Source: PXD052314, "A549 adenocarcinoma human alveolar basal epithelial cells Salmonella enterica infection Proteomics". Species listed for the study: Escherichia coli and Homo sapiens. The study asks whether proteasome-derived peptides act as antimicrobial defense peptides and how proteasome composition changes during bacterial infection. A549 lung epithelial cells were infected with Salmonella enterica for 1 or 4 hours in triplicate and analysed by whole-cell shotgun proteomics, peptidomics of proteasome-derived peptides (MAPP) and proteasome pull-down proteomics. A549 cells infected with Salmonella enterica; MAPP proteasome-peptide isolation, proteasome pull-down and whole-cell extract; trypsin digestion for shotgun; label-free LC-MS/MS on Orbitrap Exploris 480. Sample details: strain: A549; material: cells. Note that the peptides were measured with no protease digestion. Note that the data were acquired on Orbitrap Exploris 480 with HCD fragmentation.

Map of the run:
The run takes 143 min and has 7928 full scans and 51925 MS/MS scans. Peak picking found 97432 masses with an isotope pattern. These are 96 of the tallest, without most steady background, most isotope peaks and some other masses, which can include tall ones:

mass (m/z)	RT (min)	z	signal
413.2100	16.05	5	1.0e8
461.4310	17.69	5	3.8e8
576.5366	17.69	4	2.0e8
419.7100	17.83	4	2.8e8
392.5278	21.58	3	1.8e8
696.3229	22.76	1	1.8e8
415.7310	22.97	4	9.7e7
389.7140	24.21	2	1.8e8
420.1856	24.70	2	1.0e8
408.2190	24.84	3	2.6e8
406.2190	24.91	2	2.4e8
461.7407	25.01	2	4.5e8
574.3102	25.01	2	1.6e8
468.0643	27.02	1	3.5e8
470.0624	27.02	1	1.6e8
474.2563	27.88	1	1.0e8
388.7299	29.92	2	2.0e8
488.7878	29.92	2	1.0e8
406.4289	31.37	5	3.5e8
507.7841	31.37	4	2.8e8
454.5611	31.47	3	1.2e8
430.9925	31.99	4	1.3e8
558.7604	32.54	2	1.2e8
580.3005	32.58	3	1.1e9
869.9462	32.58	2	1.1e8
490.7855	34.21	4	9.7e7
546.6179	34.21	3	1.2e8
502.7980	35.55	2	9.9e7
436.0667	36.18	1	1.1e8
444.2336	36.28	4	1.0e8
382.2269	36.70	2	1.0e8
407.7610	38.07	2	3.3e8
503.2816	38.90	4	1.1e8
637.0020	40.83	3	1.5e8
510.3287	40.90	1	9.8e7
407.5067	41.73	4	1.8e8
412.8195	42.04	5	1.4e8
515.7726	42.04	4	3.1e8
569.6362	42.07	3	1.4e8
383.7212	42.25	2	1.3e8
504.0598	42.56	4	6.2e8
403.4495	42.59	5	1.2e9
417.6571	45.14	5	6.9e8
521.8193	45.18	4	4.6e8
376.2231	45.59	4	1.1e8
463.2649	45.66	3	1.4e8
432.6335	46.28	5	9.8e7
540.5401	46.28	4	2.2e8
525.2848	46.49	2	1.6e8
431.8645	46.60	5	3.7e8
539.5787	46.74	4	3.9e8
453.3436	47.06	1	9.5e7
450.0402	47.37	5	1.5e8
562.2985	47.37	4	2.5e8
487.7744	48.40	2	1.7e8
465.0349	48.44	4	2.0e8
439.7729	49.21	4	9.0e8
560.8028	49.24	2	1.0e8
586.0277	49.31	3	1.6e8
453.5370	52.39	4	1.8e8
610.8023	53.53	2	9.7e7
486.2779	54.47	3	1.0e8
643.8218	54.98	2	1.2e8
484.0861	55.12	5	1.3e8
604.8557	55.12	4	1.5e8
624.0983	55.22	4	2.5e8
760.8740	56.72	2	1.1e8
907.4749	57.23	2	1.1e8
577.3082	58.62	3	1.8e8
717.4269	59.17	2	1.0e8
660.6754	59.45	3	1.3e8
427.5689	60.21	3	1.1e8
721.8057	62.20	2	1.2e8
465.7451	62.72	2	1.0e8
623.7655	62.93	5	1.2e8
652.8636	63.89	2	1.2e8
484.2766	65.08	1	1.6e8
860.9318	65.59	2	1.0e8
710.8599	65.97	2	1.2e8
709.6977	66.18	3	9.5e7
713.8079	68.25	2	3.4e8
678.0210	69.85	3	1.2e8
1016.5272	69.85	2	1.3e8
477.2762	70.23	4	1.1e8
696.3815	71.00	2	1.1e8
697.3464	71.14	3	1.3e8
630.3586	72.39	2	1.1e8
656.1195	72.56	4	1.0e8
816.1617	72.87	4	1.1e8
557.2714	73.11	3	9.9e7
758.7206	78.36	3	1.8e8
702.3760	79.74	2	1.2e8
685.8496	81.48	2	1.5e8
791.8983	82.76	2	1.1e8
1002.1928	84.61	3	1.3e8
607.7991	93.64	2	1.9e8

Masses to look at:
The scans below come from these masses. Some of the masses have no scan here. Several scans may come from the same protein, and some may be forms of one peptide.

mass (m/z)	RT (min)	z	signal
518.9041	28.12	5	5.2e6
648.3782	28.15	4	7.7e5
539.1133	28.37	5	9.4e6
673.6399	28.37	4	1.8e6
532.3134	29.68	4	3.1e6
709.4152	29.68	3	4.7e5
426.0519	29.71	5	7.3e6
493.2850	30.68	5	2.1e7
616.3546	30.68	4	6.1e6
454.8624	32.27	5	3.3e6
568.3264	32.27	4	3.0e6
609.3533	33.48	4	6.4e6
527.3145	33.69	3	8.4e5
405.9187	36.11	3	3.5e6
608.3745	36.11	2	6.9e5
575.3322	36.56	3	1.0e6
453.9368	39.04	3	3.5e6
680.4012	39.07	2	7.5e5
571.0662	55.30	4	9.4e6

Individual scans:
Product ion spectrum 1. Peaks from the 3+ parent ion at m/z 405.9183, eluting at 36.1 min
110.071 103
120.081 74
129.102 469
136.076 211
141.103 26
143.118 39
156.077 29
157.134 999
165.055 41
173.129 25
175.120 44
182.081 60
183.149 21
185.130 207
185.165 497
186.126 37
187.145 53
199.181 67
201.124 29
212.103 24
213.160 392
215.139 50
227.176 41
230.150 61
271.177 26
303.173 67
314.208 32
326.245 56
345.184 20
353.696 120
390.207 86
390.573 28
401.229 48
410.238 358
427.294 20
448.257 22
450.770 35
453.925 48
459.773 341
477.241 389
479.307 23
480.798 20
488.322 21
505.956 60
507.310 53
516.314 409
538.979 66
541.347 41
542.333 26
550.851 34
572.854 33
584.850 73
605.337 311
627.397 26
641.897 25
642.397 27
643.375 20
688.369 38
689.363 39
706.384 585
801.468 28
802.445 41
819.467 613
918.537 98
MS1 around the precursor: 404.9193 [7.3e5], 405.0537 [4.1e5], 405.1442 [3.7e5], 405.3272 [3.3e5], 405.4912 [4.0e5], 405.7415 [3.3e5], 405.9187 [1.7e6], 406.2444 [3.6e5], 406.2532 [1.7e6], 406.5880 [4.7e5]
First choice: AIIVLTKSGRSA (confidence 0.99)
Source protein: Pyruvate kinase PKM (PKM, P14618)
Annotated peaks: 157.13: a2 | 185.13: b2 | 185.17: internal-IV-CO | 187.15: internal-LT-CO | 199.18: internal-II-CO | 213.16: internal-IV | 215.14: internal-LT | 227.18: internal-II | 230.15: internal-TK | 303.17: y6^2+ | 314.21: internal-VLT | 326.25: internal-IIV | 345.18: y7-NH3^2+ | 353.70: y7^2+ | 390.21: y4 | 401.23: y8-H2O^2+ | 410.24: y8^2+ | 427.29: internal-IVLT | 450.77: y9-H2O^2+ | 459.77: y9^2+ | 477.24: y5 | 507.31: y10-H2O^2+ | 516.31: y10^2+ | 572.85: y11^2+ | 605.34: y6 | 688.37: y7-H2O | 689.36: y7-NH3 | 706.38: y7 | 802.45: y8-NH3 | 819.47: y8 | 918.54: y9

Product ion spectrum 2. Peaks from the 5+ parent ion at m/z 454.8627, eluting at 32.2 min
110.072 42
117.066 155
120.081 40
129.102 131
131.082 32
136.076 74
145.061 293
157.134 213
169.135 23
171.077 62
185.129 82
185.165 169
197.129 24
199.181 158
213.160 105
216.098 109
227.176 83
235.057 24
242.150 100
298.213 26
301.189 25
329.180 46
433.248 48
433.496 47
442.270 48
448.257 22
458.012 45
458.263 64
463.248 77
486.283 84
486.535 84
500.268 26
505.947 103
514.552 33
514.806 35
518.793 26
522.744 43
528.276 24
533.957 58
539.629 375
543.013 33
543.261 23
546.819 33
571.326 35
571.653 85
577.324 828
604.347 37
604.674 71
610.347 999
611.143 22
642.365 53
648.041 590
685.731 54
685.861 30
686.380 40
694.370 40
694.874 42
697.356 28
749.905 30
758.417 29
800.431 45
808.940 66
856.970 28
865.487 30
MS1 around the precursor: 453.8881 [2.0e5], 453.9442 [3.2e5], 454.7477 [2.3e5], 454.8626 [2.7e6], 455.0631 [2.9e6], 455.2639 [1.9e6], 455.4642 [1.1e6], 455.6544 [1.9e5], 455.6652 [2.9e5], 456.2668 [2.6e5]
First choice: SGAIIVLTKSGRSAHQVARYR (confidence 0.90)
Source protein: Pyruvate kinase PKM (PKM, P14618)
Annotated peaks: 110.07: immonium H | 117.07: a2 | 136.08: immonium Y | 145.06: b2 | 157.13: internal-AI-CO | 185.13: internal-AI | 185.17: internal-IV-CO | 199.18: internal-II-CO | 213.16: internal-IV | 216.10: b3 | 227.18: internal-II | 242.15: internal-GAI | 298.21: internal-AII | 301.19: a4 | 329.18: b4 | 442.27: b5 | 463.25: y12^3+ | 505.95: y13^3+ | 539.63: y14^3+ | 577.32: y15^3+ | 610.35: y16^3+ | 648.04: y17^3+ | 685.73: y18^3+ | 685.86: y12-NH3^2+ | 694.37: y12^2+ | 694.87: y12^2+ 13C | 749.91: y13-NH3^2+ | 758.42: y13^2+ | 800.43: y14-NH3^2+ | 808.94: y14^2+ | 856.97: y15-NH3^2+ | 865.49: y15^2+

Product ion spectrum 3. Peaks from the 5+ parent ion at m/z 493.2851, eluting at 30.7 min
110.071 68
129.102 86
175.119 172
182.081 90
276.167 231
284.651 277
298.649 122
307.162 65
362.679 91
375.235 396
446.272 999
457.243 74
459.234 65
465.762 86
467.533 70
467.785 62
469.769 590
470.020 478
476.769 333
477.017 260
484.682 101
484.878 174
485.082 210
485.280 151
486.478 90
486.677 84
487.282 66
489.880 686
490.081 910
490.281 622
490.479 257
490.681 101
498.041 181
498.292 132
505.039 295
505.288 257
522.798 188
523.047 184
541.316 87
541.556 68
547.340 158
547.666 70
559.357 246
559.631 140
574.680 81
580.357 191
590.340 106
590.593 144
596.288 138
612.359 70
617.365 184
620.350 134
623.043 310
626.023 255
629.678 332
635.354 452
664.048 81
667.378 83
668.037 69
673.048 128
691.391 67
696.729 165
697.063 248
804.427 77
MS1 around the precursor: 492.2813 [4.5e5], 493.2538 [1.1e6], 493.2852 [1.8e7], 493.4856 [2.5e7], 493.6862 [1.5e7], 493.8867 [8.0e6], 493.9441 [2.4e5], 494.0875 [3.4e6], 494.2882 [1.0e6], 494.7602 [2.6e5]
First choice: SGRSAHQVARYRPRAPIIAVTR (confidence 0.90)
Source protein: Pyruvate kinase PKM (PKM, P14618)
Annotated peaks: 110.07: immonium H | 175.12: y1 | 276.17: y2 | 298.65: b6^2+ | 362.68: b7^2+ | 375.24: y3 | 446.27: y4 | 457.24: b12^3+ | 459.23: b5 | 489.88: precursor-NH3^5+ | 490.08: precursor-NH3^5+ 13C | 490.28: internal-VARY | 559.36: y5 | 580.36: y15^3+ | 596.29: b6 | 623.04: y16^3+ | 635.35: b17^3+ | 673.05: b18^3+ | 696.73: b19^3+ | 697.06: b19^3+ 13C

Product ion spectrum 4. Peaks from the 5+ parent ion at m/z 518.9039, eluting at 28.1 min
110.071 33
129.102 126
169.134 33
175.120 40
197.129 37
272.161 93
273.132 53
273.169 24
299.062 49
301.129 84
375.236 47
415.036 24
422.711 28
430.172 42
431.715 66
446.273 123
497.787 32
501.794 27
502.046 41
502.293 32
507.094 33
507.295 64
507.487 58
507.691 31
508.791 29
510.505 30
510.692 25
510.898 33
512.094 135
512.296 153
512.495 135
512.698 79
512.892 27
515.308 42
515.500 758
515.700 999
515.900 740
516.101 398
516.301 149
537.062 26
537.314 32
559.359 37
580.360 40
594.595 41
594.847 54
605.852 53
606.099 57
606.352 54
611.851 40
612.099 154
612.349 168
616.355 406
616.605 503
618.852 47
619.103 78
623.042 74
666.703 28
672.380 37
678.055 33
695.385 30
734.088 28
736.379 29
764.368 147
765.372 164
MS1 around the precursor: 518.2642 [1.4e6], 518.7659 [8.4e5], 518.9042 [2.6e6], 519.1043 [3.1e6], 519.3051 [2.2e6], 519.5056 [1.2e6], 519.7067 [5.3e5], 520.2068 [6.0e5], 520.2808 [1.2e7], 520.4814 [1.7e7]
Relative to scan 3, this peptide measures about 128.09 Da heavier. Shared peaks include that scan's y1, y3, y4, y5, y15^3+ and y16^3+. Shifted by that mass, divided by the ion's charge: that scan's b17^3+ to 678.06 (b18^3+ here).
First choice: KSGRSAHQVARYRPRAPIIAVTR (confidence 0.90)
Source protein: Pyruvate kinase PKM (PKM, P14618)
Annotated peaks: 110.07: immonium H | 175.12: y1 | 375.24: y3 | 446.27: y4 | 515.31: precursor-H2O^5+ | 515.50: precursor-NH3^5+ | 515.70: precursor-NH3^5+ 13C | 515.90: precursor-NH3^5+ 13C2 | 516.10: precursor-NH3^5+ 13C3 | 559.36: y5 | 580.36: y15^3+ | 623.04: y16^3+ | 678.06: b18^3+

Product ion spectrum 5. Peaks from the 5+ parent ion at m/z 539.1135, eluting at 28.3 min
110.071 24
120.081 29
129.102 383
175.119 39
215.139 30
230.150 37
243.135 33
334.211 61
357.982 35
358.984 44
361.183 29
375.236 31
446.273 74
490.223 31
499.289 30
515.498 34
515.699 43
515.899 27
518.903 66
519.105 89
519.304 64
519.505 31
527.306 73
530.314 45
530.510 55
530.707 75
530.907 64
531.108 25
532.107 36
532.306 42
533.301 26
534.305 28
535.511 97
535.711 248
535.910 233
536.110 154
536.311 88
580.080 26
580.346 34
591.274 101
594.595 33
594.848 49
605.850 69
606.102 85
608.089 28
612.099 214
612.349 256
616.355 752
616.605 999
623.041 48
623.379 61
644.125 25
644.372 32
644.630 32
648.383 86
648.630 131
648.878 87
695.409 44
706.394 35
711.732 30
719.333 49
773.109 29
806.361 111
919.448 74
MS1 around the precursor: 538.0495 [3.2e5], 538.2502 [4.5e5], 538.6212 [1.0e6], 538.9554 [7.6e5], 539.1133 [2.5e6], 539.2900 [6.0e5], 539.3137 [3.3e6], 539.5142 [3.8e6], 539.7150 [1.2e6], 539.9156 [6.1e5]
Compared with scan 4, the neutral mass is about 101.05 Da heavier. Recurring here: scan 4's y1, y3, y4 and y16^3+. Moved by the same mass, divided by the ion's charge: that scan's b18^3+ to 711.73 (b19^3+ here).
First choice: TKSGRSAHQVARYRPRAPIIAVTR (confidence 0.90)
Source protein: Pyruvate kinase PKM (PKM, P14618)
Annotated peaks: 110.07: immonium H | 175.12: y1 | 230.15: b2 | 375.24: y3 | 446.27: y4 | 518.90: y23^5+ | 519.11: y23^5+ 13C | 519.30: y23^5+ 13C2 | 519.51: y23^5+ 13C3 | 535.51: precursor-H2O^5+ | 535.71: precursor-NH3^5+ | 535.91: precursor-NH3^5+ 13C | 536.11: precursor-NH3^5+ 13C2 | 536.31: precursor-NH3^5+ 13C3 | 623.04: y16^3+ | 623.38: y16^3+ 13C | 711.73: b19^3+ | 773.11: b21^3+
Probably co-isolated: LEKQPVLSQTEARD [z=3] - 243.14: b2 | 361.18: y3 | 490.22: y4 | 499.29: b4 | 591.27: y5 | 695.41: b6 | 719.33: y6 | 806.36: y7 | 919.45: y8

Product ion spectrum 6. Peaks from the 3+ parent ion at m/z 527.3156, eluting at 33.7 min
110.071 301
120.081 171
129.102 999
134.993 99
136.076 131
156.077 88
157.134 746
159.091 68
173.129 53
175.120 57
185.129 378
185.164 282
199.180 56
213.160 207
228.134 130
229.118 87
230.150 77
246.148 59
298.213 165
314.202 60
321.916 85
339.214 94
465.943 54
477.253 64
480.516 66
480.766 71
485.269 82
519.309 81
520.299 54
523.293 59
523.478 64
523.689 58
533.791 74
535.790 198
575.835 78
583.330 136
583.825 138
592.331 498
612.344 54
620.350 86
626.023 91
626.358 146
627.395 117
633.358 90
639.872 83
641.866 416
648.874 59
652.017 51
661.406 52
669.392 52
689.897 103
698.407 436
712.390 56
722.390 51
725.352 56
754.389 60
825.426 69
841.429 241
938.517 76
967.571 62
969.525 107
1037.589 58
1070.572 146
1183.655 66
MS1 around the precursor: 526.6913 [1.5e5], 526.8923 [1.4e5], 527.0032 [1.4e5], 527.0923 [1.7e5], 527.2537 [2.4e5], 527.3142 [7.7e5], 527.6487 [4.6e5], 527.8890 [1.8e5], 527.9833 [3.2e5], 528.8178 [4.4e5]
Against scan 1, this peptide measures about 364.19 Da heavier. The peaks in common include scan 1's b2. Shifted by that mass, divided by the ion's charge: scan 1's y5 to 841.43 (y8 here), y6 to 969.53 (y9 here), y6^2+ to 485.27 (y9^2+ here), y7 to 1070.57 (y10 here), y7^2+ to 535.79 (y10^2+ here).
First choice: AIIVLTKSGRSAHQV (confidence 0.99)
Source protein: Pyruvate kinase PKM (PKM, P14618)
Annotated peaks: 110.07: immonium H | 157.13: a2 | 185.13: b2 | 185.16: internal-IV-CO | 213.16: internal-IV | 228.13: y2-H2O | 229.12: y2-NH3 | 230.15: internal-TK | 246.15: y2 | 298.21: b3 | 465.94: y13^3+ | 485.27: y9^2+ | 535.79: y10^2+ | 583.33: y11-H2O^2+ | 592.33: y11^2+ | 633.36: y12-NH3^2+ | 641.87: y12^2+ | 689.90: y13-NH3^2+ | 698.41: y13^2+ | 841.43: y8 | 969.53: y9 | 1070.57: y10 | 1183.66: y11

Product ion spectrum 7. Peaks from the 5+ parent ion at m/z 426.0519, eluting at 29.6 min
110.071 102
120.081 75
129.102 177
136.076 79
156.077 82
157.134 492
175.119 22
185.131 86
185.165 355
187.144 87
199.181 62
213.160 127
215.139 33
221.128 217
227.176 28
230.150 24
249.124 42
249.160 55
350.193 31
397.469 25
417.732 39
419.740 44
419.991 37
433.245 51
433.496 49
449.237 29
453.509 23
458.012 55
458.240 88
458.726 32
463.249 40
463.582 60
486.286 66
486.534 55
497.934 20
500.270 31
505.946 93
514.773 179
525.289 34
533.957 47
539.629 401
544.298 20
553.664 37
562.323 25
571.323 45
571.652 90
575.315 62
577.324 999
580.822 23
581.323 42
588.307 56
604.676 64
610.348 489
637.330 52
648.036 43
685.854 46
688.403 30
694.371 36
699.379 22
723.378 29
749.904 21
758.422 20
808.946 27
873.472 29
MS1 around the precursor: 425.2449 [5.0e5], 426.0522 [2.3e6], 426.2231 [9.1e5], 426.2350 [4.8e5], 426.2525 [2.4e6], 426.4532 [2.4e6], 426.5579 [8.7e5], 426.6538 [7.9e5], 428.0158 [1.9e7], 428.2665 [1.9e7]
Relative to scan 2, the neutral mass is about 144.05 Da lighter. Shared peaks include that scan's y12^3+, y13^2+, y13^3+, y14^2+, y14^3+, y15^3+, y16^3+ and y17^3+. Shifted by that mass: scan 2's b4 to 185.13 (b2 here).
First choice: AIIVLTKSGRSAHQVARYR (confidence 0.90)
Source protein: Pyruvate kinase PKM (PKM, P14618)
Annotated peaks: 110.07: immonium H | 136.08: immonium Y | 157.13: a2 | 175.12: y1 | 185.13: b2 | 185.17: internal-IV-CO | 187.14: internal-LT-CO | 199.18: internal-II-CO | 213.16: internal-IV | 215.14: internal-LT | 227.18: internal-II | 230.15: internal-TK | 463.25: y12^3+ | 463.58: y12^3+ 13C | 505.95: y13^3+ | 539.63: y14^3+ | 544.30: y9^2+ | 577.32: y15^3+ | 610.35: y16^3+ | 648.04: y17^3+ | 685.85: y12-NH3^2+ | 694.37: y12^2+ | 749.90: y13-NH3^2+ | 758.42: y13^2+ | 808.95: y14^2+

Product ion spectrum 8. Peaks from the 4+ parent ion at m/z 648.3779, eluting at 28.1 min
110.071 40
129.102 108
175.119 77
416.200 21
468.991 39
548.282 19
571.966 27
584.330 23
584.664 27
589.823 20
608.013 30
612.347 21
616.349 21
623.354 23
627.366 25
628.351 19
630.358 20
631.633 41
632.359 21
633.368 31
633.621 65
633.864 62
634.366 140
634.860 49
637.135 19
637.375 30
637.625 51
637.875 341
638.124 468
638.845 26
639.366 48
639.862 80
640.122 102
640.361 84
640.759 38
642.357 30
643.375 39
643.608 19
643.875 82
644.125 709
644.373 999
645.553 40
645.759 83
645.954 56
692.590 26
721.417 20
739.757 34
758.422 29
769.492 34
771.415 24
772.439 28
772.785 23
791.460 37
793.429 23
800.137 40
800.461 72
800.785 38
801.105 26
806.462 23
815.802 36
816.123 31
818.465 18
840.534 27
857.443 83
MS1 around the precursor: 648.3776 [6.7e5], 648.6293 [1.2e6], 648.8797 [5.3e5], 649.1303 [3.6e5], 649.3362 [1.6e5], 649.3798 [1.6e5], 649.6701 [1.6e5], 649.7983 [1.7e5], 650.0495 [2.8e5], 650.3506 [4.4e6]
First choice: KSGRSAHQVARYRPRAPIIAVTR (confidence 0.90)
Source protein: Pyruvate kinase PKM (PKM, P14618)
Annotated peaks: 110.07: immonium H | 175.12: y1 | 584.33: b15^3+ | 584.66: b15^3+ 13C | 589.82: b11^2+ | 608.01: b16^3+ | 640.36: b17^3+ | 643.88: precursor-H2O^4+ | 644.13: precursor-NH3^4+ | 644.37: precursor-NH3^4+ 13C | 721.42: y19^3+ | 769.49: y7 | 772.44: b21^3+ | 840.53: y8

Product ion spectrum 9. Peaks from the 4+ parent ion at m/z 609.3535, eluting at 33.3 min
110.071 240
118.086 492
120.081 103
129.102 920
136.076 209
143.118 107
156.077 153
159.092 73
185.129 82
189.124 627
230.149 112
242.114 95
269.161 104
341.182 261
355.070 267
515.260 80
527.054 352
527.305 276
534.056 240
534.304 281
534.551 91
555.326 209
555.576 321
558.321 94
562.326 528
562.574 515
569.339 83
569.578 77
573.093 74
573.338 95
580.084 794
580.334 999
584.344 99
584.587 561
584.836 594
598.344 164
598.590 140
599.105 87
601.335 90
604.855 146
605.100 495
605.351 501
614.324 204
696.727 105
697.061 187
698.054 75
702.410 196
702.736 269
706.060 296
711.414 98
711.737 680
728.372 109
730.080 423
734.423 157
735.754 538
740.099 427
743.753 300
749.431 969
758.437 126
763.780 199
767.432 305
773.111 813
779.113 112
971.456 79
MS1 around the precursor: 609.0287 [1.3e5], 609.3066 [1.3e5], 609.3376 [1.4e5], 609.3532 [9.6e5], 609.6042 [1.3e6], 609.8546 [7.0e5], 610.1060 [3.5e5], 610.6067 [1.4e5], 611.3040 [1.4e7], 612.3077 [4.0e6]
Compared with scan 5, this peptide measures about 257.15 Da lighter. Shared peaks include that scan's b2, b19^3+ and b21^3+. Shifted by that mass: scan 5's y3 to 118.09 (y1 here), y4 to 189.12 (y2 here).
First choice: TKSGRSAHQVARYRPRAPIIAV (confidence 0.60)
Source protein: Pyruvate kinase PKM (PKM, P14618), if the peptide is right
Annotated peaks: 110.07: immonium H | 118.09: y1 | 136.08: immonium Y | 159.09: b3^2+ | 189.12: y2 | 230.15: b2 | 604.86: precursor-H2O^4+ | 605.10: precursor-NH3^4+ | 605.35: precursor-NH3^4+ 13C | 711.74: b19^3+ | 735.75: y20^3+ | 749.43: b20^3+ | 773.11: b21^3+

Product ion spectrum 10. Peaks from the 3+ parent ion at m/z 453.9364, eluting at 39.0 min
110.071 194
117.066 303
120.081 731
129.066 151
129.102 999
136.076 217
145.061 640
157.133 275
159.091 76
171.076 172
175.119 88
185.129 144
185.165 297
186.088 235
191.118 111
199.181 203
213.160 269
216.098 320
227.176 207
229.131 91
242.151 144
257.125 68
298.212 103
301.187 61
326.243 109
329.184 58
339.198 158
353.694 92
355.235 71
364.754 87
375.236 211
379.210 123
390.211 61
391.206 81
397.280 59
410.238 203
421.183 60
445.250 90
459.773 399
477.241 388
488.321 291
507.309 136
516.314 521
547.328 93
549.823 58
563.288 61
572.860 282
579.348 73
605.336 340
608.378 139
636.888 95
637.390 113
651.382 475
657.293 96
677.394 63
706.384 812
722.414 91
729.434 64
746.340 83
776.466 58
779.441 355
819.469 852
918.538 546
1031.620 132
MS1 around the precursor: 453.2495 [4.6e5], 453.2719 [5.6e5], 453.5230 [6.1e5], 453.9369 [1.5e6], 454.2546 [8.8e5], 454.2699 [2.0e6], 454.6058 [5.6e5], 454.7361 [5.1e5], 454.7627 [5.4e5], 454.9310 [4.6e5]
Compared with scan 1, this peptide measures about 144.05 Da heavier. The peaks in common include that scan's y7, y7^2+, y8, y8^2+, y9, y9^2+, y10^2+ and y11^2+. Moved by the same mass: that scan's b2 to 329.18 (b4 here).
First choice: SGAIIVLTKSGRSA (confidence 0.99)
Source protein: Pyruvate kinase PKM (PKM, P14618)
Annotated peaks: 117.07: a2 | 129.07: internal-GA | 145.06: b2 | 157.13: internal-AI-CO | 185.13: internal-AI | 185.17: internal-IV-CO | 199.18: internal-II-CO | 213.16: internal-IV | 216.10: b3 | 227.18: internal-II | 242.15: internal-GAI | 298.21: internal-AII | 301.19: a4 | 326.24: internal-IIV | 329.18: b4 | 353.69: y7^2+ | 355.24: internal-GAII | 390.21: y4 | 397.28: internal-AIIV | 410.24: y8^2+ | 459.77: y9^2+ | 477.24: y5 | 507.31: y10-H2O^2+ | 516.31: y10^2+ | 572.86: y11^2+ | 605.34: y6 | 608.38: y12^2+ | 636.89: y13^2+ | 637.39: y13^2+ 13C | 706.38: y7 | 819.47: y8 | 918.54: y9 | 1031.62: y10

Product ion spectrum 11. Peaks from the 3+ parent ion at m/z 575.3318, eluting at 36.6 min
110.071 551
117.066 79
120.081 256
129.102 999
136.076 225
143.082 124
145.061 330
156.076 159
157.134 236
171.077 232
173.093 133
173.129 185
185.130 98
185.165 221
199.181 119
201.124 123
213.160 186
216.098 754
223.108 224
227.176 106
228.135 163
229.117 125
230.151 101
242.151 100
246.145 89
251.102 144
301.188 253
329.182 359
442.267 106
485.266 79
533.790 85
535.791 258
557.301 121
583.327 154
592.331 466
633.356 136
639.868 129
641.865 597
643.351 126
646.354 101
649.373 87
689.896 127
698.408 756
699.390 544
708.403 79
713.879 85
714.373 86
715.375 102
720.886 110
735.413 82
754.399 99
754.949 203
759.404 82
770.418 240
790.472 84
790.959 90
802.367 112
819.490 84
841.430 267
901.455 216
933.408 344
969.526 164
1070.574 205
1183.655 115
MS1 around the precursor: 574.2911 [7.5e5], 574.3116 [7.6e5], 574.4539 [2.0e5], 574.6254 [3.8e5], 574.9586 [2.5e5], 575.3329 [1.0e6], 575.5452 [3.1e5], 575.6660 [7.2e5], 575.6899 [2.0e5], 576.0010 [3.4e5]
Relative to scan 6, this peptide measures about 144.05 Da heavier. Shared peaks include scan 6's y9, y9^2+, y10, y10^2+, y11, y11^2+, y12^2+ and y13^2+. Shifted by that mass: scan 6's b2 to 329.18 (b4 here), b3 to 442.27 (b5 here).
First choice: SGAIIVLTKSGRSAHQV (confidence 0.99)
Source protein: Pyruvate kinase PKM (PKM, P14618)
Annotated peaks: 110.07: immonium H | 117.07: a2 | 145.06: b2 | 157.13: internal-AI-CO | 185.13: internal-AI | 185.17: internal-IV-CO | 199.18: internal-II-CO | 213.16: internal-IV | 216.10: b3 | 227.18: internal-II | 228.14: y2-H2O | 229.12: y2-NH3 | 230.15: internal-TK | 242.15: internal-GAI | 246.15: y2 | 301.19: a4 | 329.18: b4 | 442.27: b5 | 485.27: y9^2+ | 535.79: y10^2+ | 583.33: y11-H2O^2+ | 592.33: y11^2+ | 633.36: y12-NH3^2+ | 641.87: y12^2+ | 689.90: y13-NH3^2+ | 698.41: y13^2+ | 754.40: y7 | 754.95: y14^2+ | 790.47: y15^2+ | 841.43: y8 | 969.53: y9 | 1070.57: y10 | 1183.66: y11

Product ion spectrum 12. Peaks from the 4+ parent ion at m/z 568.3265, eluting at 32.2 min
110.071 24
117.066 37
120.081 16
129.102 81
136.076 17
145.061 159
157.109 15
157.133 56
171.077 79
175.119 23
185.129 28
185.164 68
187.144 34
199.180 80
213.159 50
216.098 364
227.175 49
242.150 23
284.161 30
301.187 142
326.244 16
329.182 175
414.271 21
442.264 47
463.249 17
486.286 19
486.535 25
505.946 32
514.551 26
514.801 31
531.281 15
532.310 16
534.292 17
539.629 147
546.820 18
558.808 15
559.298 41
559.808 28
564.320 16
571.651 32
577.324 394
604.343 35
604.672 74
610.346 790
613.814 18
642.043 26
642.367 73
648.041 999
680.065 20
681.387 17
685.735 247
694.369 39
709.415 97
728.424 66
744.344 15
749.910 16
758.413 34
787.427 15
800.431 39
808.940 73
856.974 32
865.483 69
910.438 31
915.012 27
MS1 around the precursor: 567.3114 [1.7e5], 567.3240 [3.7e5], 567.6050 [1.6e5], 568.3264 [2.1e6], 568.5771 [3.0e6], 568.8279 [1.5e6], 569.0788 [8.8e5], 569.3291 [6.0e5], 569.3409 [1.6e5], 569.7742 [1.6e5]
Same neutral mass as scan 2, in a different charge state and at about the same time. The peaks in common include that scan's y13^3+, y14^2+, y14^3+, y15^2+, y15^3+, y16^3+, y17^3+ and y18^3+.
First choice: SGAIIVLTKSGRSAHQVARYR (confidence 0.99)
Source protein: Pyruvate kinase PKM (PKM, P14618)
Annotated peaks: 110.07: immonium H | 117.07: a2 | 136.08: immonium Y | 145.06: b2 | 157.11: y1-H2O | 157.13: internal-AI-CO | 175.12: y1 | 185.13: internal-AI | 185.16: internal-IV-CO | 199.18: internal-II-CO | 213.16: internal-IV | 216.10: b3 | 227.18: internal-II | 242.15: internal-GAI | 301.19: a4 | 326.24: internal-IIV | 329.18: b4 | 414.27: a5 | 442.26: b5 | 463.25: y12^3+ | 505.95: y13^3+ | 514.55: y18^4+ | 514.80: y18^4+ 13C | 532.31: y19^4+ | 539.63: y14^3+ | 577.32: y15^3+ | 610.35: y16^3+ | 648.04: y17^3+ | 685.74: y18^3+ | 694.37: y12^2+ | 709.42: y19^3+ | 728.42: y20^3+ | 749.91: y13-NH3^2+ | 758.41: y13^2+ | 800.43: y14-NH3^2+ | 808.94: y14^2+ | 856.97: y15-NH3^2+ | 865.48: y15^2+ | 915.01: y16^2+

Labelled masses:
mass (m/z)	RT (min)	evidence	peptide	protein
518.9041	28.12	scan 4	KSGRSAHQVARYRPRAPIIAVTR	PKM
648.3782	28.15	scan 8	KSGRSAHQVARYRPRAPIIAVTR	PKM
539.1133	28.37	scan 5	TKSGRSAHQVARYRPRAPIIAVTR	PKM
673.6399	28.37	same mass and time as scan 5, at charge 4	TKSGRSAHQVARYRPRAPIIAVTR	PKM
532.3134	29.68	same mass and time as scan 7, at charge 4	AIIVLTKSGRSAHQVARYR	PKM
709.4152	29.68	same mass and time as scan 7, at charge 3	AIIVLTKSGRSAHQVARYR	PKM
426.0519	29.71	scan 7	AIIVLTKSGRSAHQVARYR	PKM
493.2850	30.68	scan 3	SGRSAHQVARYRPRAPIIAVTR	PKM
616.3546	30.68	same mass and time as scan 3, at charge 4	SGRSAHQVARYRPRAPIIAVTR	PKM
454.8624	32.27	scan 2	SGAIIVLTKSGRSAHQVARYR	PKM
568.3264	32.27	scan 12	SGAIIVLTKSGRSAHQVARYR	PKM
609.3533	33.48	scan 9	TKSGRSAHQVARYRPRAPIIAV (uncertain)	PKM, if the peptide is right
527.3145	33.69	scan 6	AIIVLTKSGRSAHQV	PKM
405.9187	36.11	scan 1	AIIVLTKSGRSA	PKM
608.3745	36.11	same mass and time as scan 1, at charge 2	AIIVLTKSGRSA	PKM
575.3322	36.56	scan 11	SGAIIVLTKSGRSAHQV	PKM
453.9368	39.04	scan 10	SGAIIVLTKSGRSA	PKM
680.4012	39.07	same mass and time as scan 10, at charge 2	SGAIIVLTKSGRSA	PKM
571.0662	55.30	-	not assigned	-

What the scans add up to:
- Scans 1, 2, 3, 4, 5, 6, 7, 8, 10, 11 and 12: 9 peptides of Pyruvate kinase PKM (PKM, P14618). These scans cover residues 425-455 of its 531 residues. Scan 9 may belong here too.